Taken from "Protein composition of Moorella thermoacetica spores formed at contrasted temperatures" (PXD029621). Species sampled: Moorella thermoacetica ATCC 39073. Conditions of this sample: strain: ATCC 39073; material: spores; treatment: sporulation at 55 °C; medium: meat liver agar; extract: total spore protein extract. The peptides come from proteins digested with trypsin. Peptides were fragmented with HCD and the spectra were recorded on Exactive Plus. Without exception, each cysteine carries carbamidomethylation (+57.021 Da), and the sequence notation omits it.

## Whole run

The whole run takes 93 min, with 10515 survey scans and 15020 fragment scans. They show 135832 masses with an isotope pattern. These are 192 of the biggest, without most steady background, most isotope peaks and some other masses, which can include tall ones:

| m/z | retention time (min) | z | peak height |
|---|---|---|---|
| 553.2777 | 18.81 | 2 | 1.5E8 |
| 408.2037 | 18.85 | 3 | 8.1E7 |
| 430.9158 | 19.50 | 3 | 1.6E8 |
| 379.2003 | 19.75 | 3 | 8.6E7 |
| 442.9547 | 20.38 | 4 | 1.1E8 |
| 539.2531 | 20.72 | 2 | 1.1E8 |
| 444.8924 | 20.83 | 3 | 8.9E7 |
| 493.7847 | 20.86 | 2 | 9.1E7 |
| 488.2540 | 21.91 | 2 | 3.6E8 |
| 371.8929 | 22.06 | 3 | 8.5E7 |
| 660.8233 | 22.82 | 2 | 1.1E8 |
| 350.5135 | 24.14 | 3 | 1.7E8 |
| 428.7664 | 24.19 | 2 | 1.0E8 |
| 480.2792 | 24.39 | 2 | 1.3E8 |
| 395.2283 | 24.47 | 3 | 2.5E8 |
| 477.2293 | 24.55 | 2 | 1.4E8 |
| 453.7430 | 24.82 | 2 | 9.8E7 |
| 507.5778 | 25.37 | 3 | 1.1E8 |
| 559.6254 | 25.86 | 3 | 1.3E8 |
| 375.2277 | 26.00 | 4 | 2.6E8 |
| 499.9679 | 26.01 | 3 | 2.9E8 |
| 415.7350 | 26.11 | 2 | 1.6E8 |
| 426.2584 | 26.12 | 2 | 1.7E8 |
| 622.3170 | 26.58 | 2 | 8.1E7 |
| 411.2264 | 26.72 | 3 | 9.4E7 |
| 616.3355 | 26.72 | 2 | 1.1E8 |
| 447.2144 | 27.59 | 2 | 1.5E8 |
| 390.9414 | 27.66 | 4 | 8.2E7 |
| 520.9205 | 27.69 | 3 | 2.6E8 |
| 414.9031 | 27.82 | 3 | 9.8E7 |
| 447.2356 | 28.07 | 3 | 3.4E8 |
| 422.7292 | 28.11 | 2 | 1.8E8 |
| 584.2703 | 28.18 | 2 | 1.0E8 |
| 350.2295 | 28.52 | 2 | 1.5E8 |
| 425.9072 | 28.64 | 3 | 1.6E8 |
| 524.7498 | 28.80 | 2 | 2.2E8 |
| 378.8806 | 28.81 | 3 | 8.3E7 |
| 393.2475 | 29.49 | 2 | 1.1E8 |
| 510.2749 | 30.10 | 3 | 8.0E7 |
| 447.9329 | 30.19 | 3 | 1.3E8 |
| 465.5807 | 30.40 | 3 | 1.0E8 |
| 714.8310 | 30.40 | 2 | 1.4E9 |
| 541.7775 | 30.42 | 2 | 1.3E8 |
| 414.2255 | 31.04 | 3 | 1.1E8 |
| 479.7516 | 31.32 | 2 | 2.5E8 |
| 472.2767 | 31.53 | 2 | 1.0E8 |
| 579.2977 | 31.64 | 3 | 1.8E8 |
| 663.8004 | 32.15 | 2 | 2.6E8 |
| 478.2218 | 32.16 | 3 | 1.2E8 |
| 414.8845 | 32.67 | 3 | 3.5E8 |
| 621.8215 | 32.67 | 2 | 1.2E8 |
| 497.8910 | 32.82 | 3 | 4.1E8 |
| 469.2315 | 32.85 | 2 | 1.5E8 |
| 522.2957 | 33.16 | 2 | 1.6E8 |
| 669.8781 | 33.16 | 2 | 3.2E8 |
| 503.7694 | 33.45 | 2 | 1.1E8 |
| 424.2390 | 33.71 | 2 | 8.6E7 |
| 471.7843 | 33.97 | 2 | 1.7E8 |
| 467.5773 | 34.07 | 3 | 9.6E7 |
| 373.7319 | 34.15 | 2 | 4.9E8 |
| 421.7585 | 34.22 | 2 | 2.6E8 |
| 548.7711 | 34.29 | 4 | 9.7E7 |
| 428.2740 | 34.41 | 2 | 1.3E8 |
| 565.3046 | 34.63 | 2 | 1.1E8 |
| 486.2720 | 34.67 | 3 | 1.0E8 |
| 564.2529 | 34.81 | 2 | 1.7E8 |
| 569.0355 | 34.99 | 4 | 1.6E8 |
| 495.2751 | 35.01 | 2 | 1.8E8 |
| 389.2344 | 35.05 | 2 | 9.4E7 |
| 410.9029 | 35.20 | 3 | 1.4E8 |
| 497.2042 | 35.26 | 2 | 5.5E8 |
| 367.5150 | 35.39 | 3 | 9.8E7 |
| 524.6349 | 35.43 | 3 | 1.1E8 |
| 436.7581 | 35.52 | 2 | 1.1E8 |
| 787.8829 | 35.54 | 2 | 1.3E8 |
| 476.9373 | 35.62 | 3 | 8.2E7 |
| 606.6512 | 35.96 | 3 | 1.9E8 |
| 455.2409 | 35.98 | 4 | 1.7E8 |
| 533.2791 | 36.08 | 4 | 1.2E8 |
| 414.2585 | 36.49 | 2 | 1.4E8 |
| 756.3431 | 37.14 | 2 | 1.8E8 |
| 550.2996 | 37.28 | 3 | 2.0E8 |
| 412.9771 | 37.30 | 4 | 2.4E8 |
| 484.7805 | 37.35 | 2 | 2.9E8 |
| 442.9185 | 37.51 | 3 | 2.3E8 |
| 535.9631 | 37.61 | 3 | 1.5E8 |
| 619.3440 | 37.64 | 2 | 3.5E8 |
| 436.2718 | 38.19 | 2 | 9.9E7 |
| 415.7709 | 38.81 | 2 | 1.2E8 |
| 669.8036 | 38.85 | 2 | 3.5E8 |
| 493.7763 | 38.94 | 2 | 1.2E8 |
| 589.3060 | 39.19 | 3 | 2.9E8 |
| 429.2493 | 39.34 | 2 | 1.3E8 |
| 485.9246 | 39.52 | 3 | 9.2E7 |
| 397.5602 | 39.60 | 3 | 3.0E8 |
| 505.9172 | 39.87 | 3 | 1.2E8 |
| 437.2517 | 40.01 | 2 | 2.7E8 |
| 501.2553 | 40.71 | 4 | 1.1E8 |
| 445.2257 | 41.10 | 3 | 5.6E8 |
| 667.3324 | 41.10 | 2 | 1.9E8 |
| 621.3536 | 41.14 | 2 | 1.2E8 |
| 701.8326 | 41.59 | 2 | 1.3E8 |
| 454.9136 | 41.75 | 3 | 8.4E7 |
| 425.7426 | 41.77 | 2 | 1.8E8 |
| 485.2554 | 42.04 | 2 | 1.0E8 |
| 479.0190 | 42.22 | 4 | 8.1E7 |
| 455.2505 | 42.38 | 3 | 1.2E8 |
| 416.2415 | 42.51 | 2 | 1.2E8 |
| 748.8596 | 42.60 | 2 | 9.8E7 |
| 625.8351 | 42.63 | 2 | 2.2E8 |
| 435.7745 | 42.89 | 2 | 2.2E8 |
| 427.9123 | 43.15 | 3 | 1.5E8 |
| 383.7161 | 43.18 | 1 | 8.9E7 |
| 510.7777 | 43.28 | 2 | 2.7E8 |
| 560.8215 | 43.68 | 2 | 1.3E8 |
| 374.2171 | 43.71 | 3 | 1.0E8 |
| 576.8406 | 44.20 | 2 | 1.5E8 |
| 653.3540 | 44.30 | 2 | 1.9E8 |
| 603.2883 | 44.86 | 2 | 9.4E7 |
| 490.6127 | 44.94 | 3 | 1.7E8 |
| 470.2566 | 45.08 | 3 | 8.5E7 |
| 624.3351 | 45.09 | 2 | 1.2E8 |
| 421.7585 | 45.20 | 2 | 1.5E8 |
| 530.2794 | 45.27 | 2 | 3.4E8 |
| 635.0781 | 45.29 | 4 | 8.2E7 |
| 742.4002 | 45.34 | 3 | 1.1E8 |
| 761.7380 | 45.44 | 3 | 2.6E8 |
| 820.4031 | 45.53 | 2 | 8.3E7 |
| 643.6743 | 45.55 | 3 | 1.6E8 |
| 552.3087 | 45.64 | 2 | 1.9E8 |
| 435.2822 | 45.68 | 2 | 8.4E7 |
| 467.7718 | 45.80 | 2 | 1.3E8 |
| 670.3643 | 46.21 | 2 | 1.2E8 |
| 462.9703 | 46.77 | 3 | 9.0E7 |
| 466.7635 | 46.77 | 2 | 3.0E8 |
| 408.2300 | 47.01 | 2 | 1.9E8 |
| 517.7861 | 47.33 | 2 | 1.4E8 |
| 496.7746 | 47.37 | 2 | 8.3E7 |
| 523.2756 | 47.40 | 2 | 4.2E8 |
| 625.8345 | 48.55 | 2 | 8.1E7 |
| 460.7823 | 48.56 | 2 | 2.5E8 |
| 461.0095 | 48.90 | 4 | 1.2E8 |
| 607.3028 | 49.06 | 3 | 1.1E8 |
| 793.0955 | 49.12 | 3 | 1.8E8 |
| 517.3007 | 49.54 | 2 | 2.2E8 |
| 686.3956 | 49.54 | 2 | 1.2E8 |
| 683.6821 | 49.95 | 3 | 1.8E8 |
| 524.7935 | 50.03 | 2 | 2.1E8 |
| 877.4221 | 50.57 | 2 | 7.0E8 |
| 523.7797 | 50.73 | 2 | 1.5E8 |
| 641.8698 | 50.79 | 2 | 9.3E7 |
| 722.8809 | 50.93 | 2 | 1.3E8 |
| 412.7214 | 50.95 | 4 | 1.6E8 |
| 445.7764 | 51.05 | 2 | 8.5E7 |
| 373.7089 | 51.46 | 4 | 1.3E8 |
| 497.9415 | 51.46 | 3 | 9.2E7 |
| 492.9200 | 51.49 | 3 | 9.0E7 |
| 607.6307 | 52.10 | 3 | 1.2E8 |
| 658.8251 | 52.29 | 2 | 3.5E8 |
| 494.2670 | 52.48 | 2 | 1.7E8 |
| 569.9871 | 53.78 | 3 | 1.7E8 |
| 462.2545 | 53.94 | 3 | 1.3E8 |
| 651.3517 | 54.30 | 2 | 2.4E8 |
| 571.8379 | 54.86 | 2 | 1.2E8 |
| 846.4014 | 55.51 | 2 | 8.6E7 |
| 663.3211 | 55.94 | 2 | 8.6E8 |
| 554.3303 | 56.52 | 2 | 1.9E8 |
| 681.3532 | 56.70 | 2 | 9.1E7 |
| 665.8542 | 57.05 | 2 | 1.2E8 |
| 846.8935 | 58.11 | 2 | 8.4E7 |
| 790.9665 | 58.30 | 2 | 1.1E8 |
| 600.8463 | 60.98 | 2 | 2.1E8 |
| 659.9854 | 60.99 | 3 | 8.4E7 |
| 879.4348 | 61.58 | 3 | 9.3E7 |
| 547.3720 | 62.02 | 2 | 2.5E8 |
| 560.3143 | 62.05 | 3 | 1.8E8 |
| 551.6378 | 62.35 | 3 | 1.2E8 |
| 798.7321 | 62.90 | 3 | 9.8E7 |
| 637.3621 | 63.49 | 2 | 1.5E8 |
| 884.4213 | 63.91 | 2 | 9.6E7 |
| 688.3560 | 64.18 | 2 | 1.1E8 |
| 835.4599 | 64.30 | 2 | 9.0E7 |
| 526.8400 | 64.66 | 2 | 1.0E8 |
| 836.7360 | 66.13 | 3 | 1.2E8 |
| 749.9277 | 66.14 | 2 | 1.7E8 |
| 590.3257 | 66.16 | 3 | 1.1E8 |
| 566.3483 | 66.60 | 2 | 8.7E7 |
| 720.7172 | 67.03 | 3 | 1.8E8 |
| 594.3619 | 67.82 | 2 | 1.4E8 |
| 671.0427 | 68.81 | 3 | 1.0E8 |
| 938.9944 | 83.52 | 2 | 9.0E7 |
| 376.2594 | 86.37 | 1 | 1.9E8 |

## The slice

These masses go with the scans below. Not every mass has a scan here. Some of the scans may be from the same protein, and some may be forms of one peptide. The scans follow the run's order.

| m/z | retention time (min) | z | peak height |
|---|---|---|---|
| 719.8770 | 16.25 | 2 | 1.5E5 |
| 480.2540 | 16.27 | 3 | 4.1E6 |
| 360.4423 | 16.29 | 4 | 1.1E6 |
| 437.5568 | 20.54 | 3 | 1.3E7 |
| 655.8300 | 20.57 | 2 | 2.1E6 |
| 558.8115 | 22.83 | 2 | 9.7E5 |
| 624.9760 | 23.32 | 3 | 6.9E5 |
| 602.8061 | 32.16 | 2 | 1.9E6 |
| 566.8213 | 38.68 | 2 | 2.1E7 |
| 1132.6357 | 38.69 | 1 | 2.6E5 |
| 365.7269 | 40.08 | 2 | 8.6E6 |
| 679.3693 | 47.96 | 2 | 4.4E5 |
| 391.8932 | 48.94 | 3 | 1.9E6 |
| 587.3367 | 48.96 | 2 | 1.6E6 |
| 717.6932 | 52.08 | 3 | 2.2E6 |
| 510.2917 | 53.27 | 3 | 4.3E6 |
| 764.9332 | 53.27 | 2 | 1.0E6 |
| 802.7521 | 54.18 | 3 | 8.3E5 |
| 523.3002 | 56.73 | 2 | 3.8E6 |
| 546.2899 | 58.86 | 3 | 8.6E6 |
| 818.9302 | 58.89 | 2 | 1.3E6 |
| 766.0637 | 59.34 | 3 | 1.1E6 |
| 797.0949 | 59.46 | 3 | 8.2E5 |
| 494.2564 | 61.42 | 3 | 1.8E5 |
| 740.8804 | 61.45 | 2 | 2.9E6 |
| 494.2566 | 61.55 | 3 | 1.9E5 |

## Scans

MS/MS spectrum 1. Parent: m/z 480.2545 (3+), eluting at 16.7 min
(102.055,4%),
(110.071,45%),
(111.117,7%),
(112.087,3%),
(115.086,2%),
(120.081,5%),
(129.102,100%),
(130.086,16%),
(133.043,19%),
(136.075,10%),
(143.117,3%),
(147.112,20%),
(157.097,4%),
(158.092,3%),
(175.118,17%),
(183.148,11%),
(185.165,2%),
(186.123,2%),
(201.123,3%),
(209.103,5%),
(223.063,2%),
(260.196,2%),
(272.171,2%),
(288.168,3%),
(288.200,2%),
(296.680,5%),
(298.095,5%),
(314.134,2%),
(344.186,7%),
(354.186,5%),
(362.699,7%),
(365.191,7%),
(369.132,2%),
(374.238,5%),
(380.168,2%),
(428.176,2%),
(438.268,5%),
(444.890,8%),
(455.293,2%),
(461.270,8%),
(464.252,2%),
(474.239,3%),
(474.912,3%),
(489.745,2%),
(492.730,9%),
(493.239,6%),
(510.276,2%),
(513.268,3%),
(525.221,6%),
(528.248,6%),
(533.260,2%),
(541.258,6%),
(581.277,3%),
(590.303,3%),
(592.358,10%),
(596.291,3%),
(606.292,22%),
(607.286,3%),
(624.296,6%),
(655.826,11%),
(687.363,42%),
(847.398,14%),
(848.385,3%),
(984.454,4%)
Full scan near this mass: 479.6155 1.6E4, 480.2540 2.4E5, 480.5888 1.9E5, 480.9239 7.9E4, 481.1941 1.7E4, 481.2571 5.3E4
Rank 1: KVGVAHCPESNLK (secure)
Source protein: 5-methylthioadenosine/S-adenosylhomocysteine deaminase (mtaD, Q2RJW1)
Matched peaks: immonium E 102.06, immonium H 110.07, y1-18 129.10, y1-17 130.09, immonium C(cam) 133.04, y1 147.11, int. VG 157.10, int. AH 209.10, y2 260.20, b6-17^2 288.17, b6^2 296.68, int. HC 298.10, int. PES 314.13, y6^2 344.19, int. GVAH 365.19, int. AHC 369.13, y3 374.24, int. PESN 428.18, b5-17 438.27, b5 455.29, y4 461.27, b9^2 489.75, y8^2 492.73, y9^2 528.25, b10^2 533.26, int. PESNL 541.26, b11-18^2 581.28, b6 592.36, y11^2 606.29, y12^2 655.83, y6 687.36, y7 847.40, y8 984.45

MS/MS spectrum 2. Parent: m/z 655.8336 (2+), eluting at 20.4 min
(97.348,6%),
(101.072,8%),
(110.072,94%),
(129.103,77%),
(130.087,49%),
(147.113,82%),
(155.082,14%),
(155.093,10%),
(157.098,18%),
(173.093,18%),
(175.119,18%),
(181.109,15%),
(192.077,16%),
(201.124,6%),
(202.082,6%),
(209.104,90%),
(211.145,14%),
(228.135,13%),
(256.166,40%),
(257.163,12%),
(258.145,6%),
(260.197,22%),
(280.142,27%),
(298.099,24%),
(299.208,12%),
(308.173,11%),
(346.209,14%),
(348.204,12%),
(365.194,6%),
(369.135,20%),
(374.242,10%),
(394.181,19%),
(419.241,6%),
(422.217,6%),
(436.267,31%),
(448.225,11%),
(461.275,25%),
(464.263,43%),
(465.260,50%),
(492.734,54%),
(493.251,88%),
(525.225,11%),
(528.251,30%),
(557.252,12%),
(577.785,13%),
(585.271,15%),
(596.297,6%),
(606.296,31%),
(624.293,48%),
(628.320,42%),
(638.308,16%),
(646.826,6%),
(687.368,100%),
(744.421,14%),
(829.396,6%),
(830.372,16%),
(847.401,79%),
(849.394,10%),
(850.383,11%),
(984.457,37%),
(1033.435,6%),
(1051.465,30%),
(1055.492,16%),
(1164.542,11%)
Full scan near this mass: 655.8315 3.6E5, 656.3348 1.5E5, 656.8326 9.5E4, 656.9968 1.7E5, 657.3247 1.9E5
Against scan 1, the neutral mass is about 128.09 Da lighter. Recurring here: that scan's y3, y4, y6, y7, y8, y8^2, y9^2 and y11^2. Moved by the same mass: scan 1's b6 to 464.26 (b5 here).
Rank 1: VGVAHCPESNLK (probable)
Source protein: 5-methylthioadenosine/S-adenosylhomocysteine deaminase (mtaD, Q2RJW1)
Matched peaks: immonium H 110.07, a2 129.10, y1-17 130.09, y1 147.11, b2 157.10, int. AH-28 181.11, int. SN 202.08, int. AH 209.10, int. NL 228.14, b3 256.17, y2 260.20, int. HC 298.10, int. VAH 308.17, int. GVAH 365.19, int. AHC 369.14, y3 374.24, a5 436.27, y4 461.28, b5 464.26, y8^2 492.73, y9^2 528.25, y10^2 577.79, a6 596.30, y11^2 606.30, b6 624.29, parent-18^2 646.83, y6 687.37, y7-18 829.40, y7-17 830.37, y7 847.40, b8 850.38, y8 984.46, b10 1051.47, y9 1055.49, b11 1164.54

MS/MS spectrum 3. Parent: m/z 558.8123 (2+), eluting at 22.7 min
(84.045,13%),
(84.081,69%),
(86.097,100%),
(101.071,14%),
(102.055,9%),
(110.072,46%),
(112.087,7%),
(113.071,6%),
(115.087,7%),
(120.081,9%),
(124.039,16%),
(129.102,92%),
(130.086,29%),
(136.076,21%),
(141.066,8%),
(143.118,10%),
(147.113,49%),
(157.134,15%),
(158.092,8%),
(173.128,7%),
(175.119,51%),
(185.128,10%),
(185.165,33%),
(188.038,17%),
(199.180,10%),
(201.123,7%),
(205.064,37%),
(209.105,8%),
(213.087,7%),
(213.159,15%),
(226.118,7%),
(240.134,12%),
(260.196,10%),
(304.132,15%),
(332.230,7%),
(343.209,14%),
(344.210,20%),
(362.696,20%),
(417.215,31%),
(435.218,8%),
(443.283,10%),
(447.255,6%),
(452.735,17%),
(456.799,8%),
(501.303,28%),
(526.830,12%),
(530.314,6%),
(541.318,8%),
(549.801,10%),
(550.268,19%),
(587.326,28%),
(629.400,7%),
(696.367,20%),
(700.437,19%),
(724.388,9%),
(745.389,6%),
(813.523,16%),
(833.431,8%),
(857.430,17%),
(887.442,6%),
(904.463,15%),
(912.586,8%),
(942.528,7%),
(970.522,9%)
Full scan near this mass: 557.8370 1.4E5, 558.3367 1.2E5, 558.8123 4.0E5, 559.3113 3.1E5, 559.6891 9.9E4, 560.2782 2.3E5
Rank 1: ALVMATLNGAR (uncertain)
Source protein: 5-methylthioadenosine/S-adenosylhomocysteine deaminase (mtaD, Q2RJW1), if the peptide is right
Matched peaks: immonium L/I 86.10, immonium R-17 112.09, a2 157.13, y1-17 158.09, y1 175.12, b2 185.13, int. MAT 304.13, y4 417.22, y5 530.31, parent-18^2 549.80, b6 587.33, y8 833.43

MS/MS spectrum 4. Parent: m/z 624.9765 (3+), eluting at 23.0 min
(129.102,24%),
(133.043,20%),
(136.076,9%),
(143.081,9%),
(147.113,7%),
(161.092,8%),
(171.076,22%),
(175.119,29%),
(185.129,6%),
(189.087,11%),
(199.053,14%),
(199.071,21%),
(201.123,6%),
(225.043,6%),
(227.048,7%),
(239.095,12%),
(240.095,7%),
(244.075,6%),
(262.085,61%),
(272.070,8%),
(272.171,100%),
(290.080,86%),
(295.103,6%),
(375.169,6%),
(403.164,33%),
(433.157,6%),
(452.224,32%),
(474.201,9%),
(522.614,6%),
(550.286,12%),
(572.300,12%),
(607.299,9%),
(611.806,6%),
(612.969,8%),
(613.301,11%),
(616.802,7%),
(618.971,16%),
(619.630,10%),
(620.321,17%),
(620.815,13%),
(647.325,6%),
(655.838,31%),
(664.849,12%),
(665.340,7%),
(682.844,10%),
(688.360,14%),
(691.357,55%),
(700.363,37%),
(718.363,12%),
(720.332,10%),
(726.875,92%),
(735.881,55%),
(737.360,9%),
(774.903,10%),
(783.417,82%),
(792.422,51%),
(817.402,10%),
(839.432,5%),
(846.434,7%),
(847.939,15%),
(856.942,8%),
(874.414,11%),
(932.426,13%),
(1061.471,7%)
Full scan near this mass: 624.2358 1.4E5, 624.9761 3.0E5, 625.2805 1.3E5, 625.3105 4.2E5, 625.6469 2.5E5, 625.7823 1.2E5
Rank 1: no reliable match

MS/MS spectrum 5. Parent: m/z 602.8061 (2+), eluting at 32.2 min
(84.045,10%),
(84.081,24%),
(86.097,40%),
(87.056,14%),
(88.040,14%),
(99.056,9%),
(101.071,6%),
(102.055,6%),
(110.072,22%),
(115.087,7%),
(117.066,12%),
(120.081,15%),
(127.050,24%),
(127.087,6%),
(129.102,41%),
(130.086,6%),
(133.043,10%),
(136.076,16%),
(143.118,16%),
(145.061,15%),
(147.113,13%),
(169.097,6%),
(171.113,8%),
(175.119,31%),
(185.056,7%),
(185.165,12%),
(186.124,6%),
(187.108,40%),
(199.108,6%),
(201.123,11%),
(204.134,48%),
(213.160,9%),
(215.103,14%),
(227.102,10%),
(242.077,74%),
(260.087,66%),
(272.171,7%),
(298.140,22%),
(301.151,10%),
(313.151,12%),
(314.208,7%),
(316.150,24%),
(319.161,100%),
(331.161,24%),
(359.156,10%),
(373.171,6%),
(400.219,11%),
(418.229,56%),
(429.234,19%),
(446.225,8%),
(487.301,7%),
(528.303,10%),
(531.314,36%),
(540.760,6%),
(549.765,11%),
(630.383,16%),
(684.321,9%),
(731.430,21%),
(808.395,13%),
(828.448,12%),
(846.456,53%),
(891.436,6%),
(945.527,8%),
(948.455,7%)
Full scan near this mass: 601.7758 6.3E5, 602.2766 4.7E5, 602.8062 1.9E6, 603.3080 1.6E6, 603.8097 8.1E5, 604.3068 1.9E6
Rank 1: GSDVDTVIVN[+0.9840]GK (secure)
Source protein: 5-methylthioadenosine/S-adenosylhomocysteine deaminase (mtaD, Q2RJW1)
Matched peaks: immonium K-17 84.08, immonium L/I 86.10, immonium D 88.04, a2 117.07, b2-18 127.05, y1-18 129.10, y1-17 130.09, b2 145.06, y1 147.11, int. VI-28 185.17, y2-18 186.12, y2-17 187.11, int. TV 201.12, y2 204.13, int. VI 213.16, int. DV 215.10, b3-18 242.08, b3 260.09, int. VDT-18 298.14, y3-18 301.15, int. TVI 314.21, int. VDT 316.15, y3 319.16, a4 331.16, b4 359.16, y4-18 400.22, y4 418.23, int. DTVI 429.23, y5 531.31, y6 630.38, y7 731.43, y8-18 828.45, y8 846.46, y9 945.53

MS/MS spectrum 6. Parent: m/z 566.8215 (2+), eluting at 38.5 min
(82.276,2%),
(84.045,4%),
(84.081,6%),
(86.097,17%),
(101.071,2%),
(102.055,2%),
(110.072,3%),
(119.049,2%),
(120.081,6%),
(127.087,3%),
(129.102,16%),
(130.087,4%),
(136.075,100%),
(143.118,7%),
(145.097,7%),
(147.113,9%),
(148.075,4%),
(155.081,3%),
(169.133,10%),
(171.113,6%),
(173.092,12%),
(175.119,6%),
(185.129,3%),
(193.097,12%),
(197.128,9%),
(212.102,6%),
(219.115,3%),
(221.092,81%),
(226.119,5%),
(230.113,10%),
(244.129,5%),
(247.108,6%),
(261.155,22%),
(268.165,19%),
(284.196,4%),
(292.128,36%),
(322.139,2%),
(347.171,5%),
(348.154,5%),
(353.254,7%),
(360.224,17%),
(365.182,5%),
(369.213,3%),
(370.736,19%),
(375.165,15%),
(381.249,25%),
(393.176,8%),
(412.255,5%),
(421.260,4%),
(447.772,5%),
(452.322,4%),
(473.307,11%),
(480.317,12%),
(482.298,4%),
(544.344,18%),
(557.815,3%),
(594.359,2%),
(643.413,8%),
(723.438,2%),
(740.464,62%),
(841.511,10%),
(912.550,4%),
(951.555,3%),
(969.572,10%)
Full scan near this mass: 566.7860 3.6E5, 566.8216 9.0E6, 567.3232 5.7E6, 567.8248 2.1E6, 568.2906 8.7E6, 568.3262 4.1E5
Rank 1: YGATPVALVNK (secure)
Source protein: 5-methylthioadenosine/S-adenosylhomocysteine deaminase (mtaD, Q2RJW1)
Matched peaks: immonium K-17 84.08, immonium L/I 86.10, y1-18 129.10, y1-17 130.09, immonium Y 136.08, int. VA-28 143.12, int. AT-28 145.10, y1 147.11, int. AT-18 155.08, int. PV-28 169.13, int. VA 171.11, int. AT 173.09, int. AL 185.13, a2 193.10, int. PV 197.13, int. GAT-18 212.10, b2 221.09, int. GAT 230.11, y2-17 244.13, y2 261.16, int. PVA 268.17, int. VAL 284.20, b3 292.13, y3 360.22, a4 365.18, int. ATPV 369.21, y7^2 370.74, b4-18 375.17, int. PVAL 381.25, b4 393.18, y8-18^2 412.26, y8^2 421.26, y9-18^2 447.77, y4 473.31, int. PVALV 480.32, y5 544.34, parent-18^2 557.82, int. PVALVN 594.36, y6 643.41, y7-17 723.44, y7 740.46, y8 841.51, y9 912.55, y10-18 951.56, y10 969.57

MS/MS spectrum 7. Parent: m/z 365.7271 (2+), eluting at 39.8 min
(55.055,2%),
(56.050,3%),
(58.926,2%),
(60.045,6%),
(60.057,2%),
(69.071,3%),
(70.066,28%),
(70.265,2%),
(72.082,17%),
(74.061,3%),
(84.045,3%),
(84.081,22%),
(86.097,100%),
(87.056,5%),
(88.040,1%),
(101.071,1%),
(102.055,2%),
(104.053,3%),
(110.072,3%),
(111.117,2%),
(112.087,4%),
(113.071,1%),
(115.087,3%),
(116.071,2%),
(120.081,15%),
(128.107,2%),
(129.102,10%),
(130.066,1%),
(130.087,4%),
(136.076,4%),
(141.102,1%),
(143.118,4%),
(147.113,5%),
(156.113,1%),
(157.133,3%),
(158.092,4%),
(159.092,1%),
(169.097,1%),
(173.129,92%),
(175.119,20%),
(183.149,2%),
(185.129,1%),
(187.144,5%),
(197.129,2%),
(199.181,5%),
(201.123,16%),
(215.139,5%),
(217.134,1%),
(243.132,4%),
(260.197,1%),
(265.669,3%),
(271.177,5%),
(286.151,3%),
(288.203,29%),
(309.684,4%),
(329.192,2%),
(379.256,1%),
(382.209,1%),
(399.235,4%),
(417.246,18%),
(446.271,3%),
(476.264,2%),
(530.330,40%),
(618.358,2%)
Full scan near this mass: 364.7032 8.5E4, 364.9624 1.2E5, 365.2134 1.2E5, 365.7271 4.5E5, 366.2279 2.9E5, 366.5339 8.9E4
Rank 1: TVIVNGK (favoured)
Source protein: 5-methylthioadenosine/S-adenosylhomocysteine deaminase (mtaD, Q2RJW1), if the peptide is right
Matched peaks: immonium V 72.08, a1 74.06, immonium K-17 84.08, immonium L/I 86.10, immonium N 87.06, y1-18 129.10, y1-17 130.09, y1 147.11, a2 173.13, b2 201.12, y5^2 265.67, y4-18 399.24, y4 417.25, y5 530.33

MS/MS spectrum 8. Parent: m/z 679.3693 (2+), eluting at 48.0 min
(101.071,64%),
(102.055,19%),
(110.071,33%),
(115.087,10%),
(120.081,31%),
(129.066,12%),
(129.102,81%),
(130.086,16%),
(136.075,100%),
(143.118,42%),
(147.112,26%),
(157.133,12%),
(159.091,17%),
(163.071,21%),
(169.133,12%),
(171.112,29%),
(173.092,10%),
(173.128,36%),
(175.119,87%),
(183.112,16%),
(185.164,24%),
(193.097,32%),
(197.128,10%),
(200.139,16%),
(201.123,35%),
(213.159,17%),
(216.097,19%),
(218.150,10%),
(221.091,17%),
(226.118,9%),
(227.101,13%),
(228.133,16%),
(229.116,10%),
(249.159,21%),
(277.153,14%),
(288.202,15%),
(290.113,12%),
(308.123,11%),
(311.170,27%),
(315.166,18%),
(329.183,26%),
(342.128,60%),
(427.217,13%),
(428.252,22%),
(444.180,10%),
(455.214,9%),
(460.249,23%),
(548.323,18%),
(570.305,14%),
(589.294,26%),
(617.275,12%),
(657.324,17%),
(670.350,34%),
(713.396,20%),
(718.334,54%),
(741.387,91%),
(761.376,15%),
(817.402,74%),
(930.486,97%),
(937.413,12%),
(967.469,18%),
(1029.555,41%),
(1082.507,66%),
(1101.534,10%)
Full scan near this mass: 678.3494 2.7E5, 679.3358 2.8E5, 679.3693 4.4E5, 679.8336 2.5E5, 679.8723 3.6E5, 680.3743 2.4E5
Rank 1: LSQVLVEEGLDR (secure)
Source protein: Glycerol-3-phosphate dehydrogenase [NAD(P)+] (gpsA, Q2RIV6)
Matched peaks: immonium Q 101.07, immonium E 102.06, a2 173.13, y1 175.12, b2-18 183.11, b2 201.12, b3-18 311.17, int. SQV 315.17, b3 329.18, b4 428.25, y4 460.25, y10-18^2 570.31, y5 589.29, y6 718.33, y7 817.40, y8 930.49, y9 1029.56

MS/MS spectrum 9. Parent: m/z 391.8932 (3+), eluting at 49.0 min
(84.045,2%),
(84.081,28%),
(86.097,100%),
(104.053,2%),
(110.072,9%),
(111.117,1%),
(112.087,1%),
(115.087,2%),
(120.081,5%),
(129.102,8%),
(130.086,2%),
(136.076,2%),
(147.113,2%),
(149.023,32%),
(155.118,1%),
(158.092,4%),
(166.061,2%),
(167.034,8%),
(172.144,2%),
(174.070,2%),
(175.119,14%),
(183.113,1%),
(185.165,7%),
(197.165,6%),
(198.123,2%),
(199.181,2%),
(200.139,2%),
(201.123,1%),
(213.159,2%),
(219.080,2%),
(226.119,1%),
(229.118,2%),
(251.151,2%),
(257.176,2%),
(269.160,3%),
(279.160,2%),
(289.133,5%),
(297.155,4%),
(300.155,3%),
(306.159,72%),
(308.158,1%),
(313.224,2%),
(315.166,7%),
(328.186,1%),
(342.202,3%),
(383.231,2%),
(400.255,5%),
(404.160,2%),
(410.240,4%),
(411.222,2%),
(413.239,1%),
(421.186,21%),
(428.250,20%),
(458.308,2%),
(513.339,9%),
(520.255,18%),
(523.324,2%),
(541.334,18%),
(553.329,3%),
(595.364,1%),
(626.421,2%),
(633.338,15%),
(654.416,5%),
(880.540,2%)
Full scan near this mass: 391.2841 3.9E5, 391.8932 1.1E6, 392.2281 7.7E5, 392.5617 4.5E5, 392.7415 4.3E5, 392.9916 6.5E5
Rank 1: KADLILVDMR (secure)
Source protein: 5-methylthioadenosine/S-adenosylhomocysteine deaminase (mtaD, Q2RJW1)
Matched peaks: immonium K-17 84.08, immonium L/I 86.10, immonium M 104.05, immonium R-17 112.09, y1-17 158.09, a2 172.14, y1 175.12, b2-17 183.11, int. LV-28 185.17, b2 200.14, int. DL-28 201.12, int. LV 213.16, int. DL 229.12, y2-17 289.13, b3-18 297.16, int. ADL 300.16, y2 306.16, b3 315.17, int. LVD 328.19, int. DLI 342.20, a4 400.26, y3-17 404.16, b4-18 410.24, b4-17 411.22, int. ADLI 413.24, y3 421.19, b4 428.25, a5 513.34, y4 520.26, b5-18 523.32, b5 541.33, a6 626.42, y5 633.34, b6 654.42

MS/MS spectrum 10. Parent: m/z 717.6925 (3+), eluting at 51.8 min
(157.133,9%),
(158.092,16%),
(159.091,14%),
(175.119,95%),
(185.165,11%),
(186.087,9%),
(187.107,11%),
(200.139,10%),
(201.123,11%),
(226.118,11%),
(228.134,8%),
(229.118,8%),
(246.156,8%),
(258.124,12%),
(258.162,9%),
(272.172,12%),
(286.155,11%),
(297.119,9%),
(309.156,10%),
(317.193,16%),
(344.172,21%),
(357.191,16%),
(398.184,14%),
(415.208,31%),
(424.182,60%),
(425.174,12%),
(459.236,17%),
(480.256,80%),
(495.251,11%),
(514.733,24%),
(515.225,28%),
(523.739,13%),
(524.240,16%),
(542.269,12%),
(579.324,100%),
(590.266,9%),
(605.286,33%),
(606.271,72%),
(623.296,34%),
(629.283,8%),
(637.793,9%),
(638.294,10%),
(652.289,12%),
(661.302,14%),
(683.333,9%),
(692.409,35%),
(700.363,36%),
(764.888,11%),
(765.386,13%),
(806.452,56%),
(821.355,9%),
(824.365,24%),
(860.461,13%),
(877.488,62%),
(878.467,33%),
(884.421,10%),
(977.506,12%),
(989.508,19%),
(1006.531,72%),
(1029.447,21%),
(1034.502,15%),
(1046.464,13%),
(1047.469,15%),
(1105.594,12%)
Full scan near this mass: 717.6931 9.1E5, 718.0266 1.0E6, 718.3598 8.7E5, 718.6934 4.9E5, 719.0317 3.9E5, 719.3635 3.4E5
Rank 1: QPHLM[+15.9949]PPNDVEANLVYAAR (secure)
Source protein: 5-methylthioadenosine/S-adenosylhomocysteine deaminase (mtaD, Q2RJW1)
Matched peaks: y1-17 158.09, y1 175.12, int. AN 186.09, int. NL-28 200.14, int. VE-28 201.12, b2 226.12, int. NL 228.13, int. VE 229.12, y2 246.16, int. PPN 309.16, y3 317.19, int. HLM[+15.9949] 398.18, int. PPND 424.18, b4-17 459.24, y4 480.26, y9-17^2 495.25, b9-18^2 514.73, b9-17^2 515.23, b9^2 523.74, b9^2 iso1 524.24, y5 579.32, b5-18 605.29, b5-17 606.27, b5 623.30, b11-17^2 629.28, b11^2 637.79, b11^2 iso1 638.29, int. PPNDVE 652.29, y6 692.41, y14^2 764.89, y14^2 iso1 765.39, y7 806.45, y8-17 860.46, y8 877.49, y9-17 989.51, y9 1006.53, b9-17 1029.45, b9 1046.46, b9 iso1 1047.47, y10 1105.59

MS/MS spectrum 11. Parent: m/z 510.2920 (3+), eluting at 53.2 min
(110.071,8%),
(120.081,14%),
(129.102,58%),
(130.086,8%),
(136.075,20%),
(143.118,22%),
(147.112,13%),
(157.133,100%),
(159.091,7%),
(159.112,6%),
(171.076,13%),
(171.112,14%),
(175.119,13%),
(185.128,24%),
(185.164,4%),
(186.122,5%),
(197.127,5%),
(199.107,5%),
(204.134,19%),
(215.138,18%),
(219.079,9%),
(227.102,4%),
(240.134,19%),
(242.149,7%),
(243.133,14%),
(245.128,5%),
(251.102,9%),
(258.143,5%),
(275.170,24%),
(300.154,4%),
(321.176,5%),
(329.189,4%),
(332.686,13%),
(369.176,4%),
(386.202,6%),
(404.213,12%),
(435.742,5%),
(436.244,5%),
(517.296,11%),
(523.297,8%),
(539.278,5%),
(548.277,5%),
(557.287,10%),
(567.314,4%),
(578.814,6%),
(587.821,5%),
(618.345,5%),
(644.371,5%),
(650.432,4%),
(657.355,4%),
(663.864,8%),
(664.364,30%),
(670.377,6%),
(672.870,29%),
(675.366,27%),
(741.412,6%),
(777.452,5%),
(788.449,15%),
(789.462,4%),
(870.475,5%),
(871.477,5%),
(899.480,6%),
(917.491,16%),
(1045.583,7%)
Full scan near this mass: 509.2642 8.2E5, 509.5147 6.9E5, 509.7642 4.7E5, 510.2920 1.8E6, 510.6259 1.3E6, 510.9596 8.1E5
Rank 1: ALGLEKEIGTLEAGK (secure)
Source protein: 5-methylthioadenosine/S-adenosylhomocysteine deaminase (mtaD, Q2RJW1)
Matched peaks: y1-18 129.10, y1-17 130.09, int. LG-28 143.12, y1 147.11, a2 157.13, int. LG 171.11, b2 185.13, y2-18 186.12, int. TL-18 197.13, y2 204.13, int. TL 215.14, b3 242.15, int. LE 243.13, y3-17 258.14, y3 275.17, int. GLE 300.15, y4-18 386.20, y4 404.21, y5 517.30, y10^2 523.30, y11-18^2 578.81, y11^2 587.82, y6 618.35, y7-18 657.36, y13-18^2 663.86, y13^2 672.87, y7 675.37, b7 741.41, y8 788.45, y9-18 899.48, y9 917.49, y10 1045.58

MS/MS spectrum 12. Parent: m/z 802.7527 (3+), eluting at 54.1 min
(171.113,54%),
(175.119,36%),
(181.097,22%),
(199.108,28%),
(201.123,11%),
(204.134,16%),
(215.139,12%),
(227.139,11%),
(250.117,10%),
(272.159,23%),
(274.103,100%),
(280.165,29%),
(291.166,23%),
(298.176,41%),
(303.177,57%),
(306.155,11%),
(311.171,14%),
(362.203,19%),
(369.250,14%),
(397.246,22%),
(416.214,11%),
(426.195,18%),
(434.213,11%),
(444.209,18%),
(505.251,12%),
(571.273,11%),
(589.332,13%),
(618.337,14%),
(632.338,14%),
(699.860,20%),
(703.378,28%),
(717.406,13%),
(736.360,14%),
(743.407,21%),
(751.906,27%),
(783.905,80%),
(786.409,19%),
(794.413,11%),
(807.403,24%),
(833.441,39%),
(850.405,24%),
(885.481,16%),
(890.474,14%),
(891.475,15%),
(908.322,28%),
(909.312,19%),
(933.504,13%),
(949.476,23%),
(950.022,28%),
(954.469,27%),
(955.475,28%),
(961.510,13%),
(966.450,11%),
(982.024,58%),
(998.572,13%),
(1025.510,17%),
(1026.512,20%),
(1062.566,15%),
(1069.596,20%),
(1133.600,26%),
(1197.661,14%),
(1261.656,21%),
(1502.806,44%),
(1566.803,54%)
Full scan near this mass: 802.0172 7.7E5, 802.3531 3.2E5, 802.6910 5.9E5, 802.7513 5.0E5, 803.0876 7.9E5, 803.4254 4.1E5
Rank 1: GITGDPTVVPAHQALVM[+15.9949]ATLN[+0.9840]GAR (secure)
Source protein: 5-methylthioadenosine/S-adenosylhomocysteine deaminase (mtaD, Q2RJW1)
Matched peaks: b2 171.11, y1 175.12, int. PT-18 181.10, int. PT 199.11, int. TV 201.12, int. IT 215.14, b3 272.16, int. TGD 274.10, int. PTV-18 280.17, int. PTV 298.18, y3 303.18, int. PAH 306.16, b4-18 311.17, int. PTVV 397.25, a5 416.21, b5-18 426.20, int. PAHQ 434.21, b5 444.21, int. PAHQA 505.25, int. PAHQAL 618.34, y6 632.34, y13^2 699.86, y7 703.38, y15-64^2 751.91, y15^2 783.91, y8-64 786.41, y16^2 833.44, y8 850.41, y9-64 885.48, y18^2 933.50, y9 949.48, y19-64^2 950.02, y19^2 982.02, y10 1062.57, y11-64 1069.60, y11 1133.60, y12-64 1197.66, y12 1261.66, y15-64 1502.81, y15 1566.80

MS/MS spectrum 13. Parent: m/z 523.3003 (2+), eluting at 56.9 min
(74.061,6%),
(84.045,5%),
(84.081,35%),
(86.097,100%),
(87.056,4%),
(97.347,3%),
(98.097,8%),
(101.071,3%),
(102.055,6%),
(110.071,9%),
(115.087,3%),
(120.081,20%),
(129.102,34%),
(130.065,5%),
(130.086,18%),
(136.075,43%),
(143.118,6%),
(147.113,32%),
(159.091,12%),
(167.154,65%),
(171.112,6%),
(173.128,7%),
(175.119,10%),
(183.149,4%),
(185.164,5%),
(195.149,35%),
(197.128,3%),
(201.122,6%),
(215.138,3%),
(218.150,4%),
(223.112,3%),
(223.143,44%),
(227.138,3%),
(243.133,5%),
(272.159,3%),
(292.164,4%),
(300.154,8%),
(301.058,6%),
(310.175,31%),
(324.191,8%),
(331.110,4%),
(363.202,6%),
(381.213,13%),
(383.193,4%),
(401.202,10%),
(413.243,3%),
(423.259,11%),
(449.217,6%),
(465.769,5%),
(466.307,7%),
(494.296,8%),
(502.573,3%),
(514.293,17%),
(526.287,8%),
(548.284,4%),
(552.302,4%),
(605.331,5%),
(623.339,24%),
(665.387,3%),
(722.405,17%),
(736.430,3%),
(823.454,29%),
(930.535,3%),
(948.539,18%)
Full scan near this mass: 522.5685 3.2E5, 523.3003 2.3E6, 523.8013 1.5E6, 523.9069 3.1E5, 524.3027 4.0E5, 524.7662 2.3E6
Rank 1: EIGTLEAGKK (probable)
Source protein: 5-methylthioadenosine/S-adenosylhomocysteine deaminase (mtaD, Q2RJW1)
Matched peaks: immonium T 74.06, immonium E-18 84.05, immonium K-17 84.08, immonium L/I 86.10, a1 102.06, y1-18 129.10, y1-17 130.09, y1 147.11, a2 215.14, b2 243.13, a3 272.16, b3 300.15, b4-18 383.19, b4 401.20

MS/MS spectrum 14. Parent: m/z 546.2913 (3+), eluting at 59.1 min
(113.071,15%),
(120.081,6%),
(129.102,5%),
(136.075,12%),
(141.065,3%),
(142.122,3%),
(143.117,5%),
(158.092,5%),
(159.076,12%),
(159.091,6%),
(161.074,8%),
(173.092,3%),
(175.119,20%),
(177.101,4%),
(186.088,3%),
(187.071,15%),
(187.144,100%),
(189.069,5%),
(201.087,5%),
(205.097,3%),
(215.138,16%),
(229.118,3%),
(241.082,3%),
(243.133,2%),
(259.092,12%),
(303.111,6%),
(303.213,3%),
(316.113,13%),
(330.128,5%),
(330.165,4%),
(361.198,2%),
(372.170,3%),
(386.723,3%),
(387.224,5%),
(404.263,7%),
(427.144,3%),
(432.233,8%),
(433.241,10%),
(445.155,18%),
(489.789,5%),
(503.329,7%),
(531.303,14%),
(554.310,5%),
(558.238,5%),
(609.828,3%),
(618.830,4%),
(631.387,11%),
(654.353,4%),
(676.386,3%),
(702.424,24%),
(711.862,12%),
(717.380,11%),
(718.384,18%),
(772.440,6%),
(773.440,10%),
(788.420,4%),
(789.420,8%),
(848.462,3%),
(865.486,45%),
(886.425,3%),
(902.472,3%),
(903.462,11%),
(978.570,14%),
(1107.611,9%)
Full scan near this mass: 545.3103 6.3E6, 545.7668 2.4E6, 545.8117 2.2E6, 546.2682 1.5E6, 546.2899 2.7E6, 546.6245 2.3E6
Rank 1: TLDAEEIYAQVTKR (secure)
Source protein: 5-methylthioadenosine/S-adenosylhomocysteine deaminase (mtaD, Q2RJW1)
Matched peaks: immonium Y 136.08, y1-17 158.09, int. DA-28 159.08, int. AE-28 173.09, y1 175.12, int. DA 187.07, a2 187.14, int. AE 201.09, b2 215.14, int. LD 229.12, int. EE-18 241.08, int. EI 243.13, int. EE 259.09, y2 303.21, int. DAE 316.11, int. AEE 330.13, b3 330.17, y3 404.26, int. DAEE 445.16, y8^2 489.79, y4 503.33, y9^2 554.31, y10-18^2 609.83, y10^2 618.83, y5 631.39, y11^2 654.35, y6 702.42, y12^2 711.86, y7-17 848.46, y7 865.49, y8 978.57, y9 1107.61

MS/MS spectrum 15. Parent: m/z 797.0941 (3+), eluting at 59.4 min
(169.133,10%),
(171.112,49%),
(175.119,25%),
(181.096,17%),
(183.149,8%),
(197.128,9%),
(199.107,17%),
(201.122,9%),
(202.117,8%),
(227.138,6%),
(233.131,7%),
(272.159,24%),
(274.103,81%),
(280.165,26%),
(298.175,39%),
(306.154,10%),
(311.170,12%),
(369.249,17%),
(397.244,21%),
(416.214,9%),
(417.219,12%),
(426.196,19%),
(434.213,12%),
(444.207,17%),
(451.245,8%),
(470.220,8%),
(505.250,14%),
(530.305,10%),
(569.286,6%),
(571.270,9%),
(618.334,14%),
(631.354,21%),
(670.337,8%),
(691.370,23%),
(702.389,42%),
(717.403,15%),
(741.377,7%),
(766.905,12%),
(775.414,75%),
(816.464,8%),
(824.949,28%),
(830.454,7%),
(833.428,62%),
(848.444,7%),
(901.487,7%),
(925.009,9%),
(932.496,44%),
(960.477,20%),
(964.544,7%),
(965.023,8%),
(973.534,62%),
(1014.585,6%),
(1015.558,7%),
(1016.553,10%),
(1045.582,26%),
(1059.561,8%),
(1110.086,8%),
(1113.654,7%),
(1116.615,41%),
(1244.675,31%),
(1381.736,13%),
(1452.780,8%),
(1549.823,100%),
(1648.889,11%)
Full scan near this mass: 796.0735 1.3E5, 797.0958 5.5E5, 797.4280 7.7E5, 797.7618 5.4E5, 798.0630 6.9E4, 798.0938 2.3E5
Compared with scan 12, this peptide measures about 16.98 Da lighter. Recurring here: that scan's b2, b3, b5 and y1. Moved by the same mass: scan 12's y8 to 833.43, y9 to 932.50, y10 to 1045.58, y11 to 1116.62, y12 to 1244.68.
Rank 1: GITGDPTVVPAHQALVMATLNGAR (secure)
Source protein: 5-methylthioadenosine/S-adenosylhomocysteine deaminase (mtaD, Q2RJW1)
Matched peaks: int. VP-28 169.13, b2 171.11, y1 175.12, int. PT-18 181.10, int. VP 197.13, int. PT 199.11, int. TV 201.12, b3 272.16, int. TGD 274.10, int. PTV-18 280.17, int. PTV 298.18, int. PAH 306.15, b4-18 311.17, int. PTVV 397.24, a5 416.21, y4 417.22, b5-18 426.20, int. PAHQ 434.21, b5 444.21, int. PAHQA 505.25, y5 530.31, int. PAHQAL 618.33, y6 631.35, y13^2 691.37, y7 702.39, b8 741.38, y15-17^2 766.91, y15^2 775.41, y16^2 824.95, y8 833.43, y18^2 925.01, y9 932.50, y19-17^2 965.02, y19^2 973.53, y10 1045.58, y21^2 1059.56, y22^2 1110.09, y11 1116.62, y12 1244.68, y13 1381.74, y14 1452.78, y15 1549.82, y16 1648.89

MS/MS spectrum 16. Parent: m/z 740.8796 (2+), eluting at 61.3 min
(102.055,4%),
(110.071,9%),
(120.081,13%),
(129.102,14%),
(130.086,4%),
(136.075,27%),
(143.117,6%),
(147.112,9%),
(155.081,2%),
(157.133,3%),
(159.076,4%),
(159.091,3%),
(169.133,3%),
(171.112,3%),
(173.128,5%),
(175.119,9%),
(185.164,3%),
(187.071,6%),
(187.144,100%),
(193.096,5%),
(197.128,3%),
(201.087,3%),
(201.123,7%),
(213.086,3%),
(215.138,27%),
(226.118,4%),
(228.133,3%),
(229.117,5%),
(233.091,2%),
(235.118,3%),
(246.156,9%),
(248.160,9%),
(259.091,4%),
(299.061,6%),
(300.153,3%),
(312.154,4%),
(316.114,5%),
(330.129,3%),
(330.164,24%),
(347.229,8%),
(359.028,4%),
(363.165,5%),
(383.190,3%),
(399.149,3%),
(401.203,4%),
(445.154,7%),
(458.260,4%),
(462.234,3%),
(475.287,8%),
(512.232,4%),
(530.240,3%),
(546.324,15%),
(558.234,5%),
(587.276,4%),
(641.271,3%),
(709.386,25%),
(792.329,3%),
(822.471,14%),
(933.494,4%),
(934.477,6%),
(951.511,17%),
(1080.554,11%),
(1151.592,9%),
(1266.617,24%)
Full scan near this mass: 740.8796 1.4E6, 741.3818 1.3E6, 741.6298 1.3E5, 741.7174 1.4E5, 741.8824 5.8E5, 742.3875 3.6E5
Against scan 14, the neutral mass is about 156.11 Da lighter. Shared peaks include scan 14's b2 and b3. Moved by the same mass: that scan's y3 to 248.16 (y2 here), y4 to 347.23 (y3 here), y5 to 475.29 (y4 here), y6 to 546.32 (y5 here), y7 to 709.39 (y6 here).
Rank 1: TLDAEEIYAQVTK (secure)
Source protein: 5-methylthioadenosine/S-adenosylhomocysteine deaminase (mtaD, Q2RJW1)
Matched peaks: immonium E 102.06, y1-18 129.10, y1-17 130.09, immonium Y 136.08, y1 147.11, int. DA-28 159.08, int. VT-28 173.13, int. DA 187.07, a2 187.14, b2-18 197.13, int. AE 201.09, int. VT 201.12, b2 215.14, int. QV 228.13, int. LD 229.12, y2 248.16, int. EE 259.09, int. LDA 300.15, b3-18 312.15, int. DAE 316.11, int. AEE 330.13, b3 330.16, y3 347.23, int. YAQ 363.17, b4-18 383.19, b4 401.20, int. DAEE 445.15, y4-17 458.26, int. YAQV 462.23, y4 475.29, b5-18 512.23, b5 530.24, y5 546.32, b6-18 641.27, y6 709.39, y7 822.47, y8-18 933.49, y8-17 934.48, y8 951.51, y9 1080.55, y10 1151.59, y11 1266.62

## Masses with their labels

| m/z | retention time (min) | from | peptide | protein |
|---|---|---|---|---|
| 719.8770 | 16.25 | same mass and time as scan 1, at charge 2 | KVGVAHCPESNLK | mtaD |
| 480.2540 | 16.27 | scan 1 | KVGVAHCPESNLK | mtaD |
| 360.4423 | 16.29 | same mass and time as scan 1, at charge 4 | KVGVAHCPESNLK | mtaD |
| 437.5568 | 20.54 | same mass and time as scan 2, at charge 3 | VGVAHCPESNLK | mtaD |
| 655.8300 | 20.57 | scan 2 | VGVAHCPESNLK | mtaD |
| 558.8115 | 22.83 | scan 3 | ALVMATLNGAR (only a guess) | mtaD, if the peptide is right |
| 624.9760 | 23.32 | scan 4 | unknown | - |
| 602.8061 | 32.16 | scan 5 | GSDVDTVIVN[+0.9840]GK | mtaD |
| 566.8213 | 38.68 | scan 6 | YGATPVALVNK | mtaD |
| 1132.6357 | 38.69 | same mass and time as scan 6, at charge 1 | YGATPVALVNK | mtaD |
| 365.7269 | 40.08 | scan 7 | TVIVNGK (uncertain) | mtaD, if the peptide is right |
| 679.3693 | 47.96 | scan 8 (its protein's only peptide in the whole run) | LSQVLVEEGLDR | gpsA (rests on one peptide) |
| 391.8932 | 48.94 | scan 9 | KADLILVDMR | mtaD |
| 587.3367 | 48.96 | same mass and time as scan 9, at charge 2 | KADLILVDMR | mtaD |
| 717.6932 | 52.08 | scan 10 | QPHLM[+15.9949]PPNDVEANLVYAAR | mtaD |
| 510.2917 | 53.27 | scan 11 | ALGLEKEIGTLEAGK | mtaD |
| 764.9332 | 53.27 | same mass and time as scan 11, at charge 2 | ALGLEKEIGTLEAGK | mtaD |
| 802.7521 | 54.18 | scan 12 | GITGDPTVVPAHQALVM[+15.9949]ATLN[+0.9840]GAR | mtaD |
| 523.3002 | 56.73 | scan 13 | EIGTLEAGKK | mtaD |
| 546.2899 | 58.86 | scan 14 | TLDAEEIYAQVTKR | mtaD |
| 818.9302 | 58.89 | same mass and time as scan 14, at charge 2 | TLDAEEIYAQVTKR | mtaD |
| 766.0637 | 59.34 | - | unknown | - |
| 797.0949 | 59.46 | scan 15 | GITGDPTVVPAHQALVMATLNGAR | mtaD |
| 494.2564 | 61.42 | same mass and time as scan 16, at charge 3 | TLDAEEIYAQVTK | mtaD |
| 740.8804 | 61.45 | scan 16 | TLDAEEIYAQVTK | mtaD |
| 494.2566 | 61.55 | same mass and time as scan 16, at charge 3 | TLDAEEIYAQVTK | mtaD |

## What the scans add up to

- Scans 1, 2, 5, 6, 9, 10, 11, 12, 13, 14, 15 and 16: 11 peptides of 5-methylthioadenosine/S-adenosylhomocysteine deaminase (mtaD, Q2RJW1). These scans cover residues 226-236, 264-276, 322-401 and 411-424 of its 428 residues. Scans 3 and 7 may belong here too.